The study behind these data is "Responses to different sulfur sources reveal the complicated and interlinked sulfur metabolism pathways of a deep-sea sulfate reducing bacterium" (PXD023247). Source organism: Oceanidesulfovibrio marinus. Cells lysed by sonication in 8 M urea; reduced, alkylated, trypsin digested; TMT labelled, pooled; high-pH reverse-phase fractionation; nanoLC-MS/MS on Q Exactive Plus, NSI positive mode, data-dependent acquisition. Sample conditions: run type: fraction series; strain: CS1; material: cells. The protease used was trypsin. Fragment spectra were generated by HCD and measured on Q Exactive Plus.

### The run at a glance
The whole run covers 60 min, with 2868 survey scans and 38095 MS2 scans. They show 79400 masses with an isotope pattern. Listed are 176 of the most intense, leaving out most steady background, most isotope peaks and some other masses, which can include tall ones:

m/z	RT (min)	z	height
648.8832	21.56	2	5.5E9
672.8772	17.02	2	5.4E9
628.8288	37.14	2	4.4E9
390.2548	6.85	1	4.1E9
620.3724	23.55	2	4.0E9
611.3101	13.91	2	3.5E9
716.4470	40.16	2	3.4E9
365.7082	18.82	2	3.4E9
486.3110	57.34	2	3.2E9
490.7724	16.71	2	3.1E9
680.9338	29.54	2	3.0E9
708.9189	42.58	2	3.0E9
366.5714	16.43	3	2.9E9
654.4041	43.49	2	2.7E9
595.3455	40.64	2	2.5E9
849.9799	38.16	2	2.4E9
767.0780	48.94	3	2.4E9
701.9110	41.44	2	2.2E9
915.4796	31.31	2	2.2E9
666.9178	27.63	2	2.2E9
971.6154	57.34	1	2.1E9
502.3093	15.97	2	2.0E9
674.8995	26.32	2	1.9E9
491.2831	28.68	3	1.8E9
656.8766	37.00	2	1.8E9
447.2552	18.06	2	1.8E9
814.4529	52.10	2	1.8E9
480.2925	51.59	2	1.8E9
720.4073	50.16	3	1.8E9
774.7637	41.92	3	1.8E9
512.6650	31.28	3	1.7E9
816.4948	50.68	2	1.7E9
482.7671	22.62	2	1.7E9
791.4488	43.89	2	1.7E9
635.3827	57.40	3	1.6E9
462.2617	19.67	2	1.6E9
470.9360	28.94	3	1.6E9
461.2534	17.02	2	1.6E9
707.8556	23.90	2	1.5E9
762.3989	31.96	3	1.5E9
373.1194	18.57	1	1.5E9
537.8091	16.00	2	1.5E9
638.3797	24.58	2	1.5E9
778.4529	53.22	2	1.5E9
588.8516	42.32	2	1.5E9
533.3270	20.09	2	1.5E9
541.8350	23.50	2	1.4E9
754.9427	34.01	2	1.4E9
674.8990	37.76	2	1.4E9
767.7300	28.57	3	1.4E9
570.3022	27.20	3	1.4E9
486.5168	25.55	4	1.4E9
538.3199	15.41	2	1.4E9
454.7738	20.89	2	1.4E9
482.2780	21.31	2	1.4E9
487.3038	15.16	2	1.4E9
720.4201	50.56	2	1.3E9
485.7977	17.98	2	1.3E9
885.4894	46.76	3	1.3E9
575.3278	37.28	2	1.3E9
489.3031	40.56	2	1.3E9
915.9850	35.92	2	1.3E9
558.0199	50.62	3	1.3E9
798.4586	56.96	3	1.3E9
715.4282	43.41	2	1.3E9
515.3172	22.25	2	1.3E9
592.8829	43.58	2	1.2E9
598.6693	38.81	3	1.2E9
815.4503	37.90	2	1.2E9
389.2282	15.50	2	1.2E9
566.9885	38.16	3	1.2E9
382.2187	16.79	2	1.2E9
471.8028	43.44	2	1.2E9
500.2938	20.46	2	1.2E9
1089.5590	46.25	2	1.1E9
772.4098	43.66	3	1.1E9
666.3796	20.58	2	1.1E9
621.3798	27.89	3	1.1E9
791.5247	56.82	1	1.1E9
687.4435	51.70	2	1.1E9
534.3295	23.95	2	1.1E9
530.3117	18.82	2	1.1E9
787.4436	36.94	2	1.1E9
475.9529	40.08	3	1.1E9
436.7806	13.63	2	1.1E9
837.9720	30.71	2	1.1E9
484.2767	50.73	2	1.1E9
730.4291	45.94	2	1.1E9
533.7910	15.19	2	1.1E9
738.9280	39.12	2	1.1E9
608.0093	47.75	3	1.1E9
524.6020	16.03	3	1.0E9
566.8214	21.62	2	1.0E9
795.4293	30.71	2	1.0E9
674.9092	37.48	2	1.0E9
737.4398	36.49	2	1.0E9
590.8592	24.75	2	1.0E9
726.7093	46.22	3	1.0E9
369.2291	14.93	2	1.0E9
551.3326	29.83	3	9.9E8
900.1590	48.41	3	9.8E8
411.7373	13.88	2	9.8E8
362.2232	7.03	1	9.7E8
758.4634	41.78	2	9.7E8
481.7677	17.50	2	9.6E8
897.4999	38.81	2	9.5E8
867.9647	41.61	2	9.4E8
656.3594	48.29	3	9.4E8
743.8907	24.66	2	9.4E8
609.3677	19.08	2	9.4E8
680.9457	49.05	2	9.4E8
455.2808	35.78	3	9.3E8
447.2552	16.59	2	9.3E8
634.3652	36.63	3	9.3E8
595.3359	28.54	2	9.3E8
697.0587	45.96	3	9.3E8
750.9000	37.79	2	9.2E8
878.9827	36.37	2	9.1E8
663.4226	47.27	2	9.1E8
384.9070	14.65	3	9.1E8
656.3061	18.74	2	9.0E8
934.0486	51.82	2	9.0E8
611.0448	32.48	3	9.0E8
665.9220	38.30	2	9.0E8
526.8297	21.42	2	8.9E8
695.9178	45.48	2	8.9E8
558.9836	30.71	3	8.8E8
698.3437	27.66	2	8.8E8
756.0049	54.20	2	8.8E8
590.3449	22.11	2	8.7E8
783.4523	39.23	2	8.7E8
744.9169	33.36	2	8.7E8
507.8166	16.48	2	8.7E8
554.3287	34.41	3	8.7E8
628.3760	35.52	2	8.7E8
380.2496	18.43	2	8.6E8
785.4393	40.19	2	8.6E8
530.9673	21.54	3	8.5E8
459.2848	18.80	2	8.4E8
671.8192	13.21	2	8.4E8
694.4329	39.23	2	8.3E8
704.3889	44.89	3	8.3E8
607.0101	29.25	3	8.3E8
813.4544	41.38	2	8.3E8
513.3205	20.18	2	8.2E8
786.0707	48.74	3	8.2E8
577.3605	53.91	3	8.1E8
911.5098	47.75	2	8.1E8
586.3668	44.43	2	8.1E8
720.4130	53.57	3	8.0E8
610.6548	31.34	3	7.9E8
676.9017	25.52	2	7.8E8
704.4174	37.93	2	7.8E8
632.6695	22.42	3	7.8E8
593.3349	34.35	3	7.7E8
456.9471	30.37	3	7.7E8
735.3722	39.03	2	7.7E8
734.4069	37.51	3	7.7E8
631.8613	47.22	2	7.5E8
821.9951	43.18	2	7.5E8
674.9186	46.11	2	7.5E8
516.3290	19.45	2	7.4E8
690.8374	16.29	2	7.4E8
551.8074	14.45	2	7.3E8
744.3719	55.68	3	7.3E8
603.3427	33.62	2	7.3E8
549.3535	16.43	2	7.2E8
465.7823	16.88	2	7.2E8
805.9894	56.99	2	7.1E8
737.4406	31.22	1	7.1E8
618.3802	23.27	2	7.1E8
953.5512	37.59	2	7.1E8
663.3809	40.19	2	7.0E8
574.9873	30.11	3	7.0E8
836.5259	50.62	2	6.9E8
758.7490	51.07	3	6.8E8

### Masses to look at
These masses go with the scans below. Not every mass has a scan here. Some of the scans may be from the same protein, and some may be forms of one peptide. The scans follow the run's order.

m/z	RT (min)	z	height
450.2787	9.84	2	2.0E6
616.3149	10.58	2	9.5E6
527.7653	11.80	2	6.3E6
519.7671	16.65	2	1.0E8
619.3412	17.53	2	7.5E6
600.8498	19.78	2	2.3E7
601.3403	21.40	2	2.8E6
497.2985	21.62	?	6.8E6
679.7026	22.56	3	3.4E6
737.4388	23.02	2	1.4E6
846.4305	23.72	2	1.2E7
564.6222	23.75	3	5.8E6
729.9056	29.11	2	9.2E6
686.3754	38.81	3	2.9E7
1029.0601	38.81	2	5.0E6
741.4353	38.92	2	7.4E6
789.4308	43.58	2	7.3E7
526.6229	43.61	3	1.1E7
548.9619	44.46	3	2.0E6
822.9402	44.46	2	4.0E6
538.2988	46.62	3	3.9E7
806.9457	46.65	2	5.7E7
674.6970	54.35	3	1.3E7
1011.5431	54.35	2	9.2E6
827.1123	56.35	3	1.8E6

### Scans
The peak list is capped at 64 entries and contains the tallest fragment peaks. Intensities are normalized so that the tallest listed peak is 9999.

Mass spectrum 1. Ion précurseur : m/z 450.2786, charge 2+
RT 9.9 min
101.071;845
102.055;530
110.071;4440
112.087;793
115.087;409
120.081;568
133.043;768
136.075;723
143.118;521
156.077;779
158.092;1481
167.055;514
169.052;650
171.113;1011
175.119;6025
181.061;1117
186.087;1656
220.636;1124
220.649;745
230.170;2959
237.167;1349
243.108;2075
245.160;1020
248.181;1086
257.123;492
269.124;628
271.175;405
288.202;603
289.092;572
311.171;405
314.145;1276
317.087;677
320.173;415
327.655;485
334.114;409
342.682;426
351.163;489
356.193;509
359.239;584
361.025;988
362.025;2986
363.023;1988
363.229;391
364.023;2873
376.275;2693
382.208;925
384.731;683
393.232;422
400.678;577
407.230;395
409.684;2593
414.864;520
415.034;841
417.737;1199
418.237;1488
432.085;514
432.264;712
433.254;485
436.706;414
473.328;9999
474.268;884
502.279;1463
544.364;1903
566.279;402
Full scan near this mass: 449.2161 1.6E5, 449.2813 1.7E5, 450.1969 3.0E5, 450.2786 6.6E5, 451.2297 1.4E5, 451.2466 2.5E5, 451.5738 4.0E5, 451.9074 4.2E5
Fragment matches: imm Q 101.071, a2 143.118, b2 171.113, cleaved tag 230.170, internal-GGQ 243.108, internal-GQA 257.123, internal-GGQA 314.145, b4 356.193, y1 376.275, y2 473.328, y3 544.364
Peptide call: LGGQAPK[TMT6plex]
P(correct): 95%

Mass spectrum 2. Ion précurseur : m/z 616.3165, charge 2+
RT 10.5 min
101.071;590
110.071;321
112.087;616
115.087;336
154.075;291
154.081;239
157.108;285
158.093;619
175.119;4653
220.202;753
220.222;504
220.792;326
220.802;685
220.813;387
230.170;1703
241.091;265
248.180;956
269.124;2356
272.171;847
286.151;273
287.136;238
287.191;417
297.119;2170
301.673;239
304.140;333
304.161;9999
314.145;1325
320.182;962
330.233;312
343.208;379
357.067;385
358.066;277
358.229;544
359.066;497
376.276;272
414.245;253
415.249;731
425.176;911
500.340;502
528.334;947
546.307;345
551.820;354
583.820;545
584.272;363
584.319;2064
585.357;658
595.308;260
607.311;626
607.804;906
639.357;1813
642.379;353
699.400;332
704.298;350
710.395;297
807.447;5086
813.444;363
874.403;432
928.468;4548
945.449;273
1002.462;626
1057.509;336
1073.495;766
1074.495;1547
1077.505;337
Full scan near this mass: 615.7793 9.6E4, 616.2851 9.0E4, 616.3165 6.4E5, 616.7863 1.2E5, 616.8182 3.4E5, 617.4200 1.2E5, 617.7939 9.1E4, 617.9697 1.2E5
Fragment matches: imm R-NH3 112.087, y1-H2O 157.108, y1-NH3 158.093, y1 175.119, cleaved tag 230.170, y2-H2O 286.151, y2-NH3 287.136, b1 287.191, y2 304.161, a2 330.233, b2 358.229, b3 415.249, a4 500.340, b4 528.334, b5 585.357, precursor-H2O++ 607.311, precursor-NH3++ 607.804, b6 642.379, b7 699.400, y7 704.298, b8 813.444, y9 874.403, b9 928.468, y10 945.449, b10 1057.509
Peptide call: [TMT6plex]-GAGLGGGNDER
P(correct): 99%

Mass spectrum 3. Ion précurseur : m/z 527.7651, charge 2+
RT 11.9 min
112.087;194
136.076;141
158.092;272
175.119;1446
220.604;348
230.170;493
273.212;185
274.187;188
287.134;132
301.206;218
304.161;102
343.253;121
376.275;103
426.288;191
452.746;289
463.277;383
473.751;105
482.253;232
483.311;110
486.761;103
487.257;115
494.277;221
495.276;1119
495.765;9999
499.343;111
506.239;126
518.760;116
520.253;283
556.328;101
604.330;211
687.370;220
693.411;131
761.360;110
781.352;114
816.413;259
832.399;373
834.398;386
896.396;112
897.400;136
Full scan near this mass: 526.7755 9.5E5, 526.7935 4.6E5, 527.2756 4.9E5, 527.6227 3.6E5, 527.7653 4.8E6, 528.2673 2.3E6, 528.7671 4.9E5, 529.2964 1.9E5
Fragment matches: imm R-NH3 112.087, y1-NH3 158.092, y1 175.119, cleaved tag 230.170, a1 273.212, y2-NH3 287.134, b1 301.206, y2 304.161, precursor-CH4SO++ 495.765, y4 506.239, precursor-H2O++ 518.760, b4-CH4SO 556.328, b5-CH4SO 687.370, b6-CH4SO 816.413
Peptide call: [TMT6plex]-AM[Oxidation]TAMER
P(correct): 75%
Other possibilities: [TMT6plex]-AMTAM[Oxidation]ER (15%)
The fragments leave the site open.

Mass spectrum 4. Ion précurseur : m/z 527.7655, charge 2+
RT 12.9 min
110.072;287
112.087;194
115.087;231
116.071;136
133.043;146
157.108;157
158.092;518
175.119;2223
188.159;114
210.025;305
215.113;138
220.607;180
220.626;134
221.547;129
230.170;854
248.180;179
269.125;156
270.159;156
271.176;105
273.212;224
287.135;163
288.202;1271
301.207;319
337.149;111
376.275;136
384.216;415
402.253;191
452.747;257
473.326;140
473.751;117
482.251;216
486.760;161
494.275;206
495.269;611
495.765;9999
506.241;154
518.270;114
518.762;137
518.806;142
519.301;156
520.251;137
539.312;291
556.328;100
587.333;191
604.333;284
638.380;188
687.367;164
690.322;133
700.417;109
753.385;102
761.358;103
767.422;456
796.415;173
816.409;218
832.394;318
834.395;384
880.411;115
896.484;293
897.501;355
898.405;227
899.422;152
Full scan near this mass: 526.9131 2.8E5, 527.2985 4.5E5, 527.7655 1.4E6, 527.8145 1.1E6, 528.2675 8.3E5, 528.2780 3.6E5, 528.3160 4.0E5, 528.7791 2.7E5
Fragment matches: imm R-NH3 112.087, y1-H2O 157.108, y1-NH3 158.092, y1 175.119, cleaved tag 230.170, a1 273.212, y2-NH3 287.135, b1 301.207, precursor-CH4SO++ 495.765, y4 506.241, precursor-H2O++ 518.762, b4-CH4SO 556.328, b5-CH4SO 687.367, y6-CH4SO 690.322, b6-CH4SO 816.409, b6 880.411
Peptide call: [TMT6plex]-AM[Oxidation]TAMER
P(correct): 65%
Other possibilities: [TMT6plex]-AMTAM[Oxidation]ER (25%)
The fragments leave the site open.

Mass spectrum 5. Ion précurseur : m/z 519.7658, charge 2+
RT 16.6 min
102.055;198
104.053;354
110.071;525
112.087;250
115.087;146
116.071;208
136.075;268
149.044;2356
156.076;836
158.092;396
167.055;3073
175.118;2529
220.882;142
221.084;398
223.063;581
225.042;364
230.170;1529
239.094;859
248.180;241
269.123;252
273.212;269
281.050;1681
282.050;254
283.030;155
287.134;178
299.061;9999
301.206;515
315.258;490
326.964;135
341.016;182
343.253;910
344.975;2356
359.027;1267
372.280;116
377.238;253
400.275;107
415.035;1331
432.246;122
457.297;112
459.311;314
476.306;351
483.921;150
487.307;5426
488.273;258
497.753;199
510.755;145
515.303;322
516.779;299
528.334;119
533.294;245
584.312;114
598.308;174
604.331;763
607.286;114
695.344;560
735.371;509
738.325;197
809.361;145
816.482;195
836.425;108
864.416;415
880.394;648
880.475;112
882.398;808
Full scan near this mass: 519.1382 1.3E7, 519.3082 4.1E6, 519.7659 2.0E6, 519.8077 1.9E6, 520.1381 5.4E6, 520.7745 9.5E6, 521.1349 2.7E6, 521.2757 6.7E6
Fragment matches: imm E 102.055, imm M 104.053, imm R-NH3 112.087, y1-NH3 158.092, y1 175.118, cleaved tag 230.170, a1 273.212, y2-NH3 287.134, b1 301.206, b2 432.246, precursor-H2O++ 510.755, b3 533.294, b4 604.331, y5 607.286, b5 735.371, y6 738.325, b6 864.416
Peptide call: [TMT6plex]-AMTAMER
P(correct): 90%

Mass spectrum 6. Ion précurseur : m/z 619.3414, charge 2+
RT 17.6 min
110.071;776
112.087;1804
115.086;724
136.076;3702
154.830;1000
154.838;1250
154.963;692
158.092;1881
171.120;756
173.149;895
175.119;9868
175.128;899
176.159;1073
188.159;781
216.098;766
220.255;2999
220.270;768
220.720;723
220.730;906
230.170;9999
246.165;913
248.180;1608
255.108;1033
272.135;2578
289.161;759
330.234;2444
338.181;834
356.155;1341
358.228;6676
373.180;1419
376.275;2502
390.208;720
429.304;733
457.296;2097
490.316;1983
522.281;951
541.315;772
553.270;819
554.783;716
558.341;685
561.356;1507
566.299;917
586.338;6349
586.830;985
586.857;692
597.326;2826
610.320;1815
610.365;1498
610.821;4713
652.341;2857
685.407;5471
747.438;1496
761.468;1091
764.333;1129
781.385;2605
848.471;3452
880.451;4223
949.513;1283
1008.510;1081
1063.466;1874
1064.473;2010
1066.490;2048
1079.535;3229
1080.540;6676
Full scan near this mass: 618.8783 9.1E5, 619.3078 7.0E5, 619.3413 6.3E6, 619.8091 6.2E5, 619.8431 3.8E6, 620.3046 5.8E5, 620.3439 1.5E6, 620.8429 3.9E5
Fragment matches: imm R-NH3 112.087, imm Y 136.076, y1-NH3 158.092, y1 175.119, internal-TN 216.098, cleaved tag 230.170, y2-NH3 272.135, y2 289.161, a1 330.234, b1 358.228, y3-NH3 373.180, y3 390.208, a2 429.304, b2 457.296, y4 553.270, a3 558.341, b3 586.338, precursor-NH3++ 610.821, y5 652.341, b4 685.407, y6 781.385, b5 848.471, y7 880.451, b6 949.513
Peptide call: [TMT6plex]-QVEVYTNR
P(correct): 99%

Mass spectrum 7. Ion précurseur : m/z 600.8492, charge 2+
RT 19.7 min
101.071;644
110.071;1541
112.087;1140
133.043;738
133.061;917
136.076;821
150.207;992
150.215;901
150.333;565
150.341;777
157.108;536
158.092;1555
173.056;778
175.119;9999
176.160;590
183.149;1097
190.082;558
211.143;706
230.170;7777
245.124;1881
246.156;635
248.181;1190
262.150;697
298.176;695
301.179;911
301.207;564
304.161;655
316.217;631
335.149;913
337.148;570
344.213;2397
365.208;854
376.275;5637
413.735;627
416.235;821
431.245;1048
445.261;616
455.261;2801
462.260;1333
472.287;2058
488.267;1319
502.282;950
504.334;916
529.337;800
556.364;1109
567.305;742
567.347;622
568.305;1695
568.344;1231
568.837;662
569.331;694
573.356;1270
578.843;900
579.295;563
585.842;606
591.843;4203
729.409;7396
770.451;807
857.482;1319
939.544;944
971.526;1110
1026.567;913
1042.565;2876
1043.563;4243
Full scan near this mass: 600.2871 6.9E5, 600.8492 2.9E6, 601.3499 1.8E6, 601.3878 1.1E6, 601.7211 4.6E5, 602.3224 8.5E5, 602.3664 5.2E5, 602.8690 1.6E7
Fragment matches: imm Q 101.071, imm R-NH3 112.087, y1-H2O 157.108, y1-NH3 158.092, y1 175.119, internal-PL-CO 183.149, internal-PL 211.143, cleaved tag 230.170, y2-NH3 245.124, y2 262.150, internal-PLS 298.176, a1 316.217, b1 344.213, b2 431.245, y4-NH3 455.261, y4 472.287, b3 488.267, precursor-H2O++ 591.843, b5 729.409, y7 770.451, y8 857.482, b7 939.544, b8 1026.567
Peptide call: [TMT6plex]-NSGLQPLSR
P(correct): 99%

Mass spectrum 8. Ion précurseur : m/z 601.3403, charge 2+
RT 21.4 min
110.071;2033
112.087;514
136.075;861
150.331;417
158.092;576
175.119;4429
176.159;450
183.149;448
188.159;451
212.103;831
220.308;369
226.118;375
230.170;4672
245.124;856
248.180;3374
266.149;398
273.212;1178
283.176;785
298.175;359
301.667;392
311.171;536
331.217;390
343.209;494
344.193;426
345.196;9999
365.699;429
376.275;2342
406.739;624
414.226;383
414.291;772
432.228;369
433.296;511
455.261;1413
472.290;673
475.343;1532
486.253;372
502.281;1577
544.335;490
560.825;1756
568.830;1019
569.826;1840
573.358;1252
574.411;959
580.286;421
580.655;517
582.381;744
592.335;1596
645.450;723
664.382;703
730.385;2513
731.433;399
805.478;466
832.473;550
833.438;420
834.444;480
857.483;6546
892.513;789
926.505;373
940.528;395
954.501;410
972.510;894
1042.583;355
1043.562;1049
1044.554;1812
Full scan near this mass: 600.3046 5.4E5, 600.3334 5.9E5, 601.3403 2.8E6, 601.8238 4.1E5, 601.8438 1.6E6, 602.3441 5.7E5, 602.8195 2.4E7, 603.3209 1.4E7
Against scan 7, the neutral mass is about 0.98 Da heavier. Recurring here: that scan's y1, y4 and y8. Shifted by that mass: that scan's b1 to 345.196, b2 to 432.228, b5 to 730.385, b7 to 940.528.
Fragment matches: imm R-NH3 112.087, y1-NH3 158.092, y1 175.119, cleaved tag 230.170, y2-NH3 245.124, internal-PLS 298.175, b1 345.196, b2 432.228, y4-NH3 455.261, y4 472.290, precursor-H2O++ 592.335, b5 730.385, y8 857.483, b7 940.528
Peptide call: [TMT6plex]-N[Deamidated]SGLQPLSR
P(correct): 95%

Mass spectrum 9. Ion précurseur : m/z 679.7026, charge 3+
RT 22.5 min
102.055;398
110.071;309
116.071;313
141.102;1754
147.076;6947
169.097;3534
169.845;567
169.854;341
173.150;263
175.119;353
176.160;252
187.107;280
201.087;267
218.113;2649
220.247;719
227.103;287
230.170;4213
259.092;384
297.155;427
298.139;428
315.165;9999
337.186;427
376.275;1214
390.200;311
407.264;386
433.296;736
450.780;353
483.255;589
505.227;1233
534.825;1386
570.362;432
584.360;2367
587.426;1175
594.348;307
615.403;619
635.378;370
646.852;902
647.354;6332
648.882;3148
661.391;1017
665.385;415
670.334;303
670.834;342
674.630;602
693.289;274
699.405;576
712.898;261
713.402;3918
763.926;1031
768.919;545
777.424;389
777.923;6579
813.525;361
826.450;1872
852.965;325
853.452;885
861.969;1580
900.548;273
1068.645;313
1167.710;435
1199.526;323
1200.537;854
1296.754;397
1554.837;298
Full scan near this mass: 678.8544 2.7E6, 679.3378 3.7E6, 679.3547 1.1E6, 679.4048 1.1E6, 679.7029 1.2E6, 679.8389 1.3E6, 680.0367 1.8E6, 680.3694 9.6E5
Fragment matches: imm E 102.055, internal-PA-CO 141.102, y1 147.076, internal-PA 169.097, y2-NH3 201.087, y2 218.113, internal-PE 227.103, cleaved tag 230.170, internal-EE 259.092, y3-H2O 297.155, y3-NH3 298.139, y3 315.165, internal-PAPA 337.186, b3++ 407.264, b4++ 450.780, y5 483.255, b6++ 534.825, b7++ 584.360, b1 587.426, b8++ 648.882, b9++ 713.402, b10-H2O++ 768.919, b10++ 777.923, b3 813.525, b11++ 826.450, b12-H2O++ 852.965, b12-NH3++ 853.452, b12++ 861.969, b4 900.548, b6 1068.645, b7 1167.710, b8 1296.754, b10 1554.837
Peptide call: [TMT6plex]-K[TMT6plex]PESPAVEEEPAPAQ
P(correct): 99%

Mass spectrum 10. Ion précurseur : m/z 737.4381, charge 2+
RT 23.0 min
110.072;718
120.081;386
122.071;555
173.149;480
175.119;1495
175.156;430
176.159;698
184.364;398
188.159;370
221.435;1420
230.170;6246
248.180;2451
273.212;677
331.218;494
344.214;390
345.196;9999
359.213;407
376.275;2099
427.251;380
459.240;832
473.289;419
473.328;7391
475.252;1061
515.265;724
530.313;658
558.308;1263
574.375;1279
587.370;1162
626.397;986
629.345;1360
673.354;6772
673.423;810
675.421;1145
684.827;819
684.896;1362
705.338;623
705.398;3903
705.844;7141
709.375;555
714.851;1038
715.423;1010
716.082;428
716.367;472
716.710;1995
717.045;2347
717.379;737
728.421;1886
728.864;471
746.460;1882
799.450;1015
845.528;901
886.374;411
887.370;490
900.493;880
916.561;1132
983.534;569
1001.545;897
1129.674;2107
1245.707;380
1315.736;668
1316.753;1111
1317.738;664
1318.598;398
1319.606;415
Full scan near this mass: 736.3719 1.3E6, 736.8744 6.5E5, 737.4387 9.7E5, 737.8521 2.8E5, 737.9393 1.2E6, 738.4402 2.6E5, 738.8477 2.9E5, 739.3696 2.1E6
Fragment matches: cleaved tag 230.170, b1 345.196, y1 376.275, b2 459.240, y2 473.328, a3 530.313, b3 558.308, y3 574.375, b4 629.345, y4 675.421, y5 746.460, b6 799.450, y6 845.528, b7 900.493, y7 916.561, b8-H2O 983.534, b8 1001.545, y9 1129.674
Peptide call: [TMT6plex]-N[Deamidated]NVAVATTPK[TMT6plex]
P(correct): 99%

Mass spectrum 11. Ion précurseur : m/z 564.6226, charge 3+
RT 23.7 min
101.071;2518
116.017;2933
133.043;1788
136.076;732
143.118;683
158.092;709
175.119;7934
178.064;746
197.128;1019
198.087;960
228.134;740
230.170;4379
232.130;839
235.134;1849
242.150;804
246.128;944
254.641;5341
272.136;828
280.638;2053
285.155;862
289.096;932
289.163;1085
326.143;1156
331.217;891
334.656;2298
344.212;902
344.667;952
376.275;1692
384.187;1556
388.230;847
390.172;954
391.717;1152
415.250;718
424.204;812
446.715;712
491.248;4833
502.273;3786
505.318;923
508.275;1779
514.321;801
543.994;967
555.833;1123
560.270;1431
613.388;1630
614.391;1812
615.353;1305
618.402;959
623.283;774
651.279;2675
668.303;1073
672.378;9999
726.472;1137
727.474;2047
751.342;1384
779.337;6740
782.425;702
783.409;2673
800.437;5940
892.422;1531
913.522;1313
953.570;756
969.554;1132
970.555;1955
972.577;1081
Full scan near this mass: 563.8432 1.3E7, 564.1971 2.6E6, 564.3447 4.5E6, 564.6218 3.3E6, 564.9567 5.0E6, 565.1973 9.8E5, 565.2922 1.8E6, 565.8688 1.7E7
Fragment matches: imm Q 101.071, imm C(cam) 133.043, y1-NH3 158.092, y1 175.119, internal-IN 228.134, cleaved tag 230.170, internal-QL 242.150, y2-NH3 272.136, internal-GIN 285.155, internal-C[Carbamidomethyl]Q 289.096, y2 289.163, b1 331.217, y3 388.230, b2 491.248, y4 502.273, y5 615.353, a3 623.283, b3 651.279, y6 672.378, a4 751.342, b4 779.337, y7-NH3 783.409, y7 800.437, b5 892.422, y8 913.522
Peptide call: [TMT6plex]-TC[Carbamidomethyl]C[Carbamidomethyl]QLQGINVNR
P(correct): 99%

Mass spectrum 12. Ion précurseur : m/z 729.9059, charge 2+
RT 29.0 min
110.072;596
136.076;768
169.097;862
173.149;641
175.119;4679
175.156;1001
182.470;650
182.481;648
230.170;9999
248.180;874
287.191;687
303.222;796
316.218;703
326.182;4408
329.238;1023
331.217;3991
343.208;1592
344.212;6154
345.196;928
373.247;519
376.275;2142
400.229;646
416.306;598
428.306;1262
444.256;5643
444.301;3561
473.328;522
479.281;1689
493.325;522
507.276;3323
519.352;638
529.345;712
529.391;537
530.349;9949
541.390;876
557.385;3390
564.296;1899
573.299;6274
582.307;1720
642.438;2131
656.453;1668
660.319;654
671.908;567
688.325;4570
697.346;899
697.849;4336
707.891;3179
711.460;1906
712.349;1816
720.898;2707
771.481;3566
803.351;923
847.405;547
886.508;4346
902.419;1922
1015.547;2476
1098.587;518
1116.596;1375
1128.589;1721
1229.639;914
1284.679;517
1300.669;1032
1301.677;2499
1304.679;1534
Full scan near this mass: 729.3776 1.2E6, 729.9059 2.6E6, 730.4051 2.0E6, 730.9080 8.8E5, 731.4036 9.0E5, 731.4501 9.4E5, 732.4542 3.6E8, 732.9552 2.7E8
Fragment matches: internal-PA 169.097, y1 175.119, cleaved tag 230.170, a1 303.222, y3-NH3 326.182, b1 331.217, y3 343.208, a2 416.306, y4 444.256, b2 444.301, a3 529.391, b3 557.385, y5 573.299, b4 656.453, y6 688.325, precursor-H2O++ 720.898, b5 771.481, y7 803.351, b6 886.508, y8 902.419, b7 1015.547, b8-H2O 1098.587, b8 1116.596, y10 1128.589, b10 1284.679
Peptide call: [TMT6plex]-TLIVDDETPAR
P(correct): 99%

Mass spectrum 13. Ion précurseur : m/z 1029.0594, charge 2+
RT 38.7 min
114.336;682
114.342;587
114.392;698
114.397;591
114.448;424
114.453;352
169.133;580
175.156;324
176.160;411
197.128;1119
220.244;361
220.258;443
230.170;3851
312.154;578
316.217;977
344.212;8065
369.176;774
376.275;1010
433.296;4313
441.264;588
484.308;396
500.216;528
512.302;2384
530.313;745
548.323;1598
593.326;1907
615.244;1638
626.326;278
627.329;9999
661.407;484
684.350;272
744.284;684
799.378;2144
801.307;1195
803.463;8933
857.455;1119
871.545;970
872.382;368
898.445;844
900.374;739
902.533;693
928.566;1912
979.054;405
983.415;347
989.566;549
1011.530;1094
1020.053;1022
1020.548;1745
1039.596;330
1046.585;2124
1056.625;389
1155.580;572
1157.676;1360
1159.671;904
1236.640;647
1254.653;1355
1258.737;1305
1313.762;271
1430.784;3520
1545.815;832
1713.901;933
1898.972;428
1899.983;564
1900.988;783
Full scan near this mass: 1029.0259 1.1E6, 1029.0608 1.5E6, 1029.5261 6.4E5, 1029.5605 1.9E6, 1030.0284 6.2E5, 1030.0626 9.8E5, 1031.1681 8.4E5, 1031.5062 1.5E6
Fragment matches: internal-VP-CO 169.133, internal-VP 197.128, cleaved tag 230.170, a1 316.217, b1 344.212, y1 376.275, y2 433.296, b2 441.264, a3 484.308, b3 512.302, y3 593.326, b4 627.329, b5 684.350, b6 799.378, y5 803.463, y15++ 857.455, b7 898.445, y6 902.533, y7 989.566, b8 1011.530, precursor-H2O++ 1020.053, precursor-NH3++ 1020.548, y8 1046.585, b10 1155.580, y9 1159.671, b11-H2O 1236.640, b11 1254.653, y10 1258.737, y12 1430.784, y13 1545.815, y15 1713.901
Peptide call: [TMT6plex]-NPAN[Deamidated]GDVIGSVPLC[Carbamidomethyl]GK[TMT6plex]
P(correct): 99%

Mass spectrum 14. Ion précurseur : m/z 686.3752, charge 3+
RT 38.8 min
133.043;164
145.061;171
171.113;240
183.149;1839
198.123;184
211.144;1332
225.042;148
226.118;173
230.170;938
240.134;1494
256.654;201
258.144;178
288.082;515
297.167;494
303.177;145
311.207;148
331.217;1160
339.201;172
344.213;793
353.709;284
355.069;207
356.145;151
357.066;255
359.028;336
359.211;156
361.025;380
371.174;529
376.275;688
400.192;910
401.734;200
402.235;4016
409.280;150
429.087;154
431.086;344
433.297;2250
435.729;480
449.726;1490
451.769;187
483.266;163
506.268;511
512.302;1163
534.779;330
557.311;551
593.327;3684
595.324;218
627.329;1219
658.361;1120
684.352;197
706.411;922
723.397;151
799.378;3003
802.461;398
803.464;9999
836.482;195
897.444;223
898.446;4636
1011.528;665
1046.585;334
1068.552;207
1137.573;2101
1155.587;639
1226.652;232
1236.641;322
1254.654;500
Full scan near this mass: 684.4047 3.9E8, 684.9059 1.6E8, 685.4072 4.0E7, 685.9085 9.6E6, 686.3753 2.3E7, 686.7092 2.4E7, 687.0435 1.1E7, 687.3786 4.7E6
The same neutral mass as scan 13, in a different charge state and at about the same time. The peaks in common include scan 13's b8, b10, b11, y1, y2, y3, y5 and y8.
Fragment matches: imm C(cam) 133.043, internal-GS 145.061, internal-IG 171.113, internal-PL-CO 183.149, internal-PL 211.144, cleaved tag 230.170, internal-IGS-H2O 240.134, internal-IGS 258.144, internal-N[Deamidated]GD 288.082, y3++ 297.167, b1 344.213, y4++ 353.709, internal-PLC[Carbamidomethyl] 371.174, y1 376.275, y5++ 402.235, y2 433.297, y6++ 451.769, b3 512.302, y3 593.327, b4 627.329, b5 684.352, y4 706.411, b6 799.378, y5 803.464, b7 898.446, b8 1011.528, y8 1046.585, b9 1068.552, b10-H2O 1137.573, b10 1155.587, a11 1226.652, b11-H2O 1236.641, b11 1254.654
Peptide call: [TMT6plex]-NPAN[Deamidated]GDVIGSVPLC[Carbamidomethyl]GK[TMT6plex]
P(correct): 99%

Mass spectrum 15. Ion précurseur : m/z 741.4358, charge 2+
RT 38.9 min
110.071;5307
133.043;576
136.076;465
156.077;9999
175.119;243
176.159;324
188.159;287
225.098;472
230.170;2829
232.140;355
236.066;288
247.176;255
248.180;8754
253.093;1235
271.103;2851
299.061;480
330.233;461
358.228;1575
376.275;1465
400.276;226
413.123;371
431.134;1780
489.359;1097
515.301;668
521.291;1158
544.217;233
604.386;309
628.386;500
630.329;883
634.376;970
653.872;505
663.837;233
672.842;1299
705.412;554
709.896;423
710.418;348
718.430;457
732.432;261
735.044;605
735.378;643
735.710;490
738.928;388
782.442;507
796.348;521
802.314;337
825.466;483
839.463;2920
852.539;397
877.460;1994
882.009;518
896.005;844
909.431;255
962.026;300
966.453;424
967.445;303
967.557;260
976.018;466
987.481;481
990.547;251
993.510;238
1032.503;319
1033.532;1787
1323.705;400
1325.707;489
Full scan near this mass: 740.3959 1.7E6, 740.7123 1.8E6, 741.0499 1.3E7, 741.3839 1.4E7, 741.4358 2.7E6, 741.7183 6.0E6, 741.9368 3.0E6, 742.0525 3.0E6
Fragment matches: imm Y 136.076, cleaved tag 230.170, y1 376.275, b2 400.276, y2 489.359, b3 515.301, b4 630.329, precursor-H2O++ 732.432, y5 852.539, y6 967.557, b7 993.510
Peptide call: [TMT6plex]-GLDDYTVLK[TMT6plex]
P(correct): 55%
Other possibilities: another sequence or form (45%)

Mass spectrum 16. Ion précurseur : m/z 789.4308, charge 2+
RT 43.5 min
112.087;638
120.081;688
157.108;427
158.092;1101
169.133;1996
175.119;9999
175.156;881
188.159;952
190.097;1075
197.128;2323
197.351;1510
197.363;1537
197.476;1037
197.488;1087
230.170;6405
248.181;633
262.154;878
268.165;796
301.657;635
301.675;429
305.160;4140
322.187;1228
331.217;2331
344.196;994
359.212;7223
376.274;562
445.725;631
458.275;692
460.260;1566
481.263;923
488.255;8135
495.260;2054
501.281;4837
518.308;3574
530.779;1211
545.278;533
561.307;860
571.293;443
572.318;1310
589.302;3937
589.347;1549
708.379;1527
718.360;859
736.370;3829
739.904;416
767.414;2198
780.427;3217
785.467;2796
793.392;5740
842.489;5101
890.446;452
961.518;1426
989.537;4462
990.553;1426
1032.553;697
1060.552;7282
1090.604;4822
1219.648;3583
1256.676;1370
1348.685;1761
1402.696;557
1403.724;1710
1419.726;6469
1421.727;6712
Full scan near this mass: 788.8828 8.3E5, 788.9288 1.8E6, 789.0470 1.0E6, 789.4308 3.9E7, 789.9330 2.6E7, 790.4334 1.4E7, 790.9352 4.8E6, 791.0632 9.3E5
Fragment matches: imm R-NH3 112.087, imm F 120.081, y1-H2O 157.108, y1-NH3 158.092, internal-PV-CO 169.133, y1 175.119, internal-PV 197.128, cleaved tag 230.170, internal-PVA 268.165, y2-NH3 305.160, y2 322.187, a1 331.217, internal-PVF 344.196, b1 359.212, a2 460.260, b2 488.255, y4-NH3 501.281, y4 518.308, a3 561.307, b3-H2O 571.293, y5-NH3 572.318, b3 589.302, y5 589.347, a4 708.379, b4-H2O 718.360, b4 736.370, precursor-H2O++ 780.427, y7 785.467, b5 793.392, y8 842.489, b6 890.446, a8 1032.553, b8 1060.552, y10 1090.604, y11 1219.648, b10 1256.676
Peptide call: [TMT6plex]-EETFGPVAPVFR
P(correct): 99%

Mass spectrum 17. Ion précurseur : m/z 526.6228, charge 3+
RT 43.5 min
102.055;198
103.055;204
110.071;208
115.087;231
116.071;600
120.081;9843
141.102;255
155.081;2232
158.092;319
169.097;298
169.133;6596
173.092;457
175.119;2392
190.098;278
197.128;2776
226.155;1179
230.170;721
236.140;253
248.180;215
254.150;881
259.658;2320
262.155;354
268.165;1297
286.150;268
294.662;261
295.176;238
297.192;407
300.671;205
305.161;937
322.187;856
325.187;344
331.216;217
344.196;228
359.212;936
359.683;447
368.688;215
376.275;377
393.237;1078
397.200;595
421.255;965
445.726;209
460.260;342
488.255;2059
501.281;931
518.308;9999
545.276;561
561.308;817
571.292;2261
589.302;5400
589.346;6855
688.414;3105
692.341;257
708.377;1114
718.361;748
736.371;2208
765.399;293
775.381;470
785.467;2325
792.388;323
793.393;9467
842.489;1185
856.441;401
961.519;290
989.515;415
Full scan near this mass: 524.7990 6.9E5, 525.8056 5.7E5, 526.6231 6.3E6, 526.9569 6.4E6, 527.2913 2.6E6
The same neutral mass as scan 16, in a different charge state and at about the same time. Recurring here: that scan's b4, b5, y1, y2, y4, y5, y7 and y8.
Fragment matches: imm E 102.055, imm F 120.081, internal-AP-CO 141.102, internal-GP 155.081, y1-NH3 158.092, internal-AP 169.097, internal-PV-CO 169.133, y1 175.119, internal-PV 197.128, cleaved tag 230.170, internal-GPV 254.150, y4++ 259.658, internal-PVA 268.165, y5++ 295.176, y2-NH3 305.161, y2 322.187, internal-GPVA 325.187, a1 331.216, internal-PVF 344.196, b1 359.212, y7++ 393.237, y3 421.255, a2 460.260, b2 488.255, y4-NH3 501.281, y4 518.308, a3 561.308, b3-H2O 571.292, b3 589.302, y5 589.346, y6 688.414, a4 708.377, b4-H2O 718.361, b4 736.371, a5 765.399, b5-H2O 775.381, y7 785.467, b5 793.393, y8 842.489, a7 961.519, b7 989.515
Peptide call: [TMT6plex]-EETFGPVAPVFR
P(correct): 99%

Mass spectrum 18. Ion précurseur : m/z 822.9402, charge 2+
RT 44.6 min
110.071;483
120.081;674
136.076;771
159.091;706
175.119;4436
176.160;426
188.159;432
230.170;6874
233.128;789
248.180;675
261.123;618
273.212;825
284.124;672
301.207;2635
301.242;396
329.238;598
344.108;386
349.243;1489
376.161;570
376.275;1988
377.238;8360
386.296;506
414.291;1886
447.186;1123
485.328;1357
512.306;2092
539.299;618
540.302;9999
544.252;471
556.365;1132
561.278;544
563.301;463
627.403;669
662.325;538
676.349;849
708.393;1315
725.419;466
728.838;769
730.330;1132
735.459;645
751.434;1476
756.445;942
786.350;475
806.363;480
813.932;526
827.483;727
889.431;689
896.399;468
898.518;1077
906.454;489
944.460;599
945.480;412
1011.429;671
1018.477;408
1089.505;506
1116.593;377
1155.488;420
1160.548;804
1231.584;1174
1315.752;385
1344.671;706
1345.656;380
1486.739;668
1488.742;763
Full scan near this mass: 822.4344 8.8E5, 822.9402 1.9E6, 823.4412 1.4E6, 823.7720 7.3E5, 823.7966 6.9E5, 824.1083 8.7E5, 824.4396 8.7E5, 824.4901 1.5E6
Fragment matches: imm W 159.091, y1 175.119, cleaved tag 230.170, a1 273.212, b1 301.207, y2-NH3 376.161, a2 386.296, b2 414.291, b3 485.328, y4-NH3 544.252, b4 556.365, y4 561.278, b5 627.403, y5-NH3 730.330, b6 756.445, precursor-H2O++ 813.932, b7 827.483, y7 889.431, b8 898.518, y8 1018.477, y9 1089.505, y10 1160.548, y11 1231.584, y12 1344.671
Peptide call: [TMT6plex]-AIAAAEAAWPAW[Dioxidation]R
P(correct): 90%

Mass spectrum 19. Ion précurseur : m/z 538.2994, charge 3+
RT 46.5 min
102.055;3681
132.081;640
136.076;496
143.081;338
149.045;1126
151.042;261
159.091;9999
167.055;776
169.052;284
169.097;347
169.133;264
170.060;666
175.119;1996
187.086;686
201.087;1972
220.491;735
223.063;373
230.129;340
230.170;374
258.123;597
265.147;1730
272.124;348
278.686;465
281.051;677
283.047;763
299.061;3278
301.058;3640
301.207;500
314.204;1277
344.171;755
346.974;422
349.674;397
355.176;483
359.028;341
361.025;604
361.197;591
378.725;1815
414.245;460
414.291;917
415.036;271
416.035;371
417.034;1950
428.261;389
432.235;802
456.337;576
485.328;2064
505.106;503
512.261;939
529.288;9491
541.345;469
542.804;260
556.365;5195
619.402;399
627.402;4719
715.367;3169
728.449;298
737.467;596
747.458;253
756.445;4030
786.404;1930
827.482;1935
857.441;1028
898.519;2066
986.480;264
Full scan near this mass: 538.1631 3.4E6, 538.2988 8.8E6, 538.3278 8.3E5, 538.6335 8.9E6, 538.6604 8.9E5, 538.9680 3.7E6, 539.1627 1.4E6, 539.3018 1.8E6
Against scan 18, this peptide measures about 31.99 Da lighter. Recurring here: that scan's b2, b3, b4, b5, b6, b7, b8 and y1. Shifted by that mass: scan 18's y4 to 529.288, y7 to 857.441, y8 to 986.480.
Fragment matches: imm E 102.055, internal-AA 143.081, imm W 159.091, internal-PA 169.097, y1 175.119, internal-AE 201.087, internal-AW-CO 230.129, cleaved tag 230.170, internal-AW 258.123, y4++ 265.147, internal-AAE 272.124, b1 301.207, y2-NH3 344.171, y5-NH3++ 349.674, internal-AWP 355.176, y2 361.197, b2 414.291, y3 432.235, b3 485.328, y4-NH3 512.261, y4 529.288, b4 556.365, b5 627.402, y5 715.367, a6 728.449, b6 756.445, y6 786.404, b7 827.482, y7 857.441, b8 898.519, y8 986.480
Peptide call: [TMT6plex]-AIAAAEAAWPAWR
P(correct): 99%

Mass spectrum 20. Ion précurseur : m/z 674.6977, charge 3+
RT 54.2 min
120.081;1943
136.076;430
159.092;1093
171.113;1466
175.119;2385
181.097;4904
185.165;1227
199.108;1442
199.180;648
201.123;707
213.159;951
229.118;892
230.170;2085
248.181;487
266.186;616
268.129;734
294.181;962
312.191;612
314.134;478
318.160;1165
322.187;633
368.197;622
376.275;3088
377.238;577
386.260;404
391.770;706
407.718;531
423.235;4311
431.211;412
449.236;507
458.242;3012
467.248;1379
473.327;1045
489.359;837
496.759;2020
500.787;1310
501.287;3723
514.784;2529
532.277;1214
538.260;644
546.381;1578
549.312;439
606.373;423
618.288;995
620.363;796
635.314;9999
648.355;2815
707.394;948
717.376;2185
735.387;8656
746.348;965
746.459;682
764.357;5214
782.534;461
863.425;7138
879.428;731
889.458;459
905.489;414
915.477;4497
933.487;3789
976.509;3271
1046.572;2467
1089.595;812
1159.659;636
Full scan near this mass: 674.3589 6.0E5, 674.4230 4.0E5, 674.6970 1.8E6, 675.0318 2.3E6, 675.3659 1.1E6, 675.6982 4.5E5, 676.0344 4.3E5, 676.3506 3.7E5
Fragment matches: imm F 120.081, internal-PT-CO 171.113, y1 175.119, internal-PT-H2O 181.097, internal-LV-CO 185.165, internal-PT 199.108, internal-VE-CO 201.123, internal-LV 213.159, internal-VE 229.118, cleaved tag 230.170, internal-PTL-H2O 294.181, internal-PTL 312.191, internal-PDT 314.134, y5++ 318.160, y2 322.187, b2 386.260, y3 423.235, b3 501.287, y4 538.260, y5-NH3 618.288, a4 620.363, y5 635.314, b4 648.355, a5 707.394, b5-H2O 717.376, b5 735.387, y6-H2O 746.348, y6 764.357, y7 863.425, a7 905.489, b7-H2O 915.477, b7 933.487, y8 976.509, b8 1046.572, y9 1089.595, b9 1159.659
Peptide call: [TMT6plex]-GVDFSPTLLVEPDTFR
P(correct): 99%

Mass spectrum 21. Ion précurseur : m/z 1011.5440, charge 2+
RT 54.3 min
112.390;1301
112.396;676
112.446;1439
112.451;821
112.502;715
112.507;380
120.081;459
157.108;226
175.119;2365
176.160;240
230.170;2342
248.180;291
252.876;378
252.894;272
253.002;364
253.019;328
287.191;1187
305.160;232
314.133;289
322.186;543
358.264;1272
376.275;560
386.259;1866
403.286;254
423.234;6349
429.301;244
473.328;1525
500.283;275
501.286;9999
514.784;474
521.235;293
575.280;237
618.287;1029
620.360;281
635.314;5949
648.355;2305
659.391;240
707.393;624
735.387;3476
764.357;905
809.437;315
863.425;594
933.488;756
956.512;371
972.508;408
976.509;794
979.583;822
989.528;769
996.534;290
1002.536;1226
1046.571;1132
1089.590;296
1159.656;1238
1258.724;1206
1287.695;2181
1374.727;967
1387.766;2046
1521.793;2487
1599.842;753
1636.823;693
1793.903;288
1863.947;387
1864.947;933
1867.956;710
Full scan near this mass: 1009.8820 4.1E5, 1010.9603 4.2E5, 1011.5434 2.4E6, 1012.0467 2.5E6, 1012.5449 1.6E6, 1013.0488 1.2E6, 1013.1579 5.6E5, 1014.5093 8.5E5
The same neutral mass as scan 20, at another charge and at about the same time. The peaks in common include scan 20's y1, y2, y3, y5, y6, y7, y8 and y9.
Fragment matches: imm F 120.081, y1-H2O 157.108, y1 175.119, cleaved tag 230.170, b1 287.191, y2-NH3 305.160, internal-PDT 314.133, y2 322.186, a2 358.264, b2 386.259, y3 423.234, b3 501.286, y4-NH3 521.235, y5-NH3 618.287, a4 620.360, y5 635.314, b4 648.355, a5 707.393, b5 735.387, y6 764.357, y7 863.425, b7 933.488, y8 976.509, precursor-H2O++ 1002.536, b8 1046.571, y9 1089.590, b9 1159.656, b10 1258.724, y11 1287.695, y12 1374.727, b11 1387.766, y13 1521.793, b13 1599.842, y14 1636.823
Peptide call: [TMT6plex]-GVDFSPTLLVEPDTFR
P(correct): 99%

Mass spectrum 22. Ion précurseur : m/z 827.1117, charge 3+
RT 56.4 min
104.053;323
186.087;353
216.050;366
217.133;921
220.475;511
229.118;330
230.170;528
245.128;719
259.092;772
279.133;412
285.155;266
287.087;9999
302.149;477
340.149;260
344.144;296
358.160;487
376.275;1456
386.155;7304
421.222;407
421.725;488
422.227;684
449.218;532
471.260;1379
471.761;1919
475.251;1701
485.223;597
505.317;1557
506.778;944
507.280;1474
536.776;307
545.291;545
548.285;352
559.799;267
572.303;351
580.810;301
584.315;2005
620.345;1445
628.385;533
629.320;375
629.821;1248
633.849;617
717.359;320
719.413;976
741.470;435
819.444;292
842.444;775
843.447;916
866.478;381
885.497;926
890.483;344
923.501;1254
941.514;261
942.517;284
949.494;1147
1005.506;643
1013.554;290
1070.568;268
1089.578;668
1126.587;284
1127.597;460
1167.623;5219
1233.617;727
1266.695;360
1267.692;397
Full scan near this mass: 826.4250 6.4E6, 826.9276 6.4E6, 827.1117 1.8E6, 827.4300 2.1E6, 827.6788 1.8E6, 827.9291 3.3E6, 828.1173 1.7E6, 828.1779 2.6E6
Fragment matches: imm M 104.053, cleaved tag 230.170, y1 376.275, y7++ 475.251, b5 819.444, y7-CH4SO 885.497, b6 890.483, y7 949.494, b7 1005.506, b9 1233.617
Peptide call: [TMT6plex]-LVFDDADLDLAIPGAM[Oxidation]NSK[TMT6plex]
P(correct): 65%
Other possibilities: another sequence or form (35%)

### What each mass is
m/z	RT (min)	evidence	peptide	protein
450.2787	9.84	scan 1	LGGQAPK[TMT6plex]	hflB
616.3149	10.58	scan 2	[TMT6plex]-GAGLGGGNDER	hflB
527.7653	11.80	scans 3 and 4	[TMT6plex]-AM[Oxidation]TAMER (site uncertain)	NAD-dependent succinate-semialdehyde dehydrogenase (A0ABX6NEH9)
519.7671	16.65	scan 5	[TMT6plex]-AMTAMER	NAD-dependent succinate-semialdehyde dehydrogenase (A0ABX6NEH9)
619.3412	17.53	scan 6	[TMT6plex]-QVEVYTNR	Thioredoxin reductase (A0A6P1ZNS9)
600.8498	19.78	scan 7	[TMT6plex]-NSGLQPLSR	Thioredoxin reductase (A0A6P1ZNS9)
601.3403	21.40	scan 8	[TMT6plex]-N[Deamidated]SGLQPLSR	Thioredoxin reductase (A0A6P1ZNS9)
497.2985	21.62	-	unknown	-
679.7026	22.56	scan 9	[TMT6plex]-K[TMT6plex]PESPAVEEEPAPAQ	hflB
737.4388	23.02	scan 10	[TMT6plex]-N[Deamidated]NVAVATTPK[TMT6plex]	hflB
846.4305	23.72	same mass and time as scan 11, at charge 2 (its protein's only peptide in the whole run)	[TMT6plex]-TC[Carbamidomethyl]C[Carbamidomethyl]QLQGINVNR	Branched-chain amino acid ABC transporter permease (A0A6P1ZFA4) (rests on one peptide)
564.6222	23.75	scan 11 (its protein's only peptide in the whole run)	[TMT6plex]-TC[Carbamidomethyl]C[Carbamidomethyl]QLQGINVNR	Branched-chain amino acid ABC transporter permease (A0A6P1ZFA4) (rests on one peptide)
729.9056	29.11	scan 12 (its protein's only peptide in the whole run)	[TMT6plex]-TLIVDDETPAR	Response regulator transcription factor (A0ABX6NAI1) (rests on one peptide)
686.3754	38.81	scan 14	[TMT6plex]-NPAN[Deamidated]GDVIGSVPLC[Carbamidomethyl]GK[TMT6plex]	NAD-dependent succinate-semialdehyde dehydrogenase (A0ABX6NEH9)
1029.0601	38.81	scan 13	[TMT6plex]-NPAN[Deamidated]GDVIGSVPLC[Carbamidomethyl]GK[TMT6plex]	NAD-dependent succinate-semialdehyde dehydrogenase (A0ABX6NEH9)
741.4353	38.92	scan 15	[TMT6plex]-GLDDYTVLK[TMT6plex] (uncertain)	NAD-dependent succinate-semialdehyde dehydrogenase (A0ABX6NEH9), if the peptide is right
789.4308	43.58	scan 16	[TMT6plex]-EETFGPVAPVFR	NAD-dependent succinate-semialdehyde dehydrogenase (A0ABX6NEH9)
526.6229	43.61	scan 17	[TMT6plex]-EETFGPVAPVFR	NAD-dependent succinate-semialdehyde dehydrogenase (A0ABX6NEH9)
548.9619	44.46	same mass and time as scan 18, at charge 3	[TMT6plex]-AIAAAEAAWPAW[Dioxidation]R	NAD-dependent succinate-semialdehyde dehydrogenase (A0ABX6NEH9)
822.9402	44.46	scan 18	[TMT6plex]-AIAAAEAAWPAW[Dioxidation]R	NAD-dependent succinate-semialdehyde dehydrogenase (A0ABX6NEH9)
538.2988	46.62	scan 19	[TMT6plex]-AIAAAEAAWPAWR	NAD-dependent succinate-semialdehyde dehydrogenase (A0ABX6NEH9)
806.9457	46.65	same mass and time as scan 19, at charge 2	[TMT6plex]-AIAAAEAAWPAWR	NAD-dependent succinate-semialdehyde dehydrogenase (A0ABX6NEH9)
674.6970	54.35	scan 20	[TMT6plex]-GVDFSPTLLVEPDTFR	Thioredoxin reductase (A0A6P1ZNS9)
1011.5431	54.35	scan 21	[TMT6plex]-GVDFSPTLLVEPDTFR	Thioredoxin reductase (A0A6P1ZNS9)
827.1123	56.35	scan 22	[TMT6plex]-LVFDDADLDLAIPGAM[Oxidation]NSK[TMT6plex] (uncertain)	NAD-dependent succinate-semialdehyde dehydrogenase (A0ABX6NEH9), if the peptide is right

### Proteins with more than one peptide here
- Scans 1, 2, 9 and 10: 4 peptides of ATP-dependent zinc metalloprotease FtsH (hflB, A0ABX6NJG0). These scans cover residues 116-125, 215-221, 296-306 and 630-644 of its 644 residues.
- Scans 3, 4, 5, 13, 14, 16, 17, 18 and 19: 4 peptides of NAD-dependent succinate-semialdehyde dehydrogenase (E8L03_07105, A0ABX6NEH9). These scans cover residues 32-47, 53-72 and 385-396 of its 485 residues. Scans 15 and 22 may belong here too.
- Scans 6, 7, 8, 20 and 21: 3 peptides of Thioredoxin reductase (DQK91_04785, A0A6P1ZNS9). These scans cover residues 102-117, 143-151 and 376-383 of its 598 residues.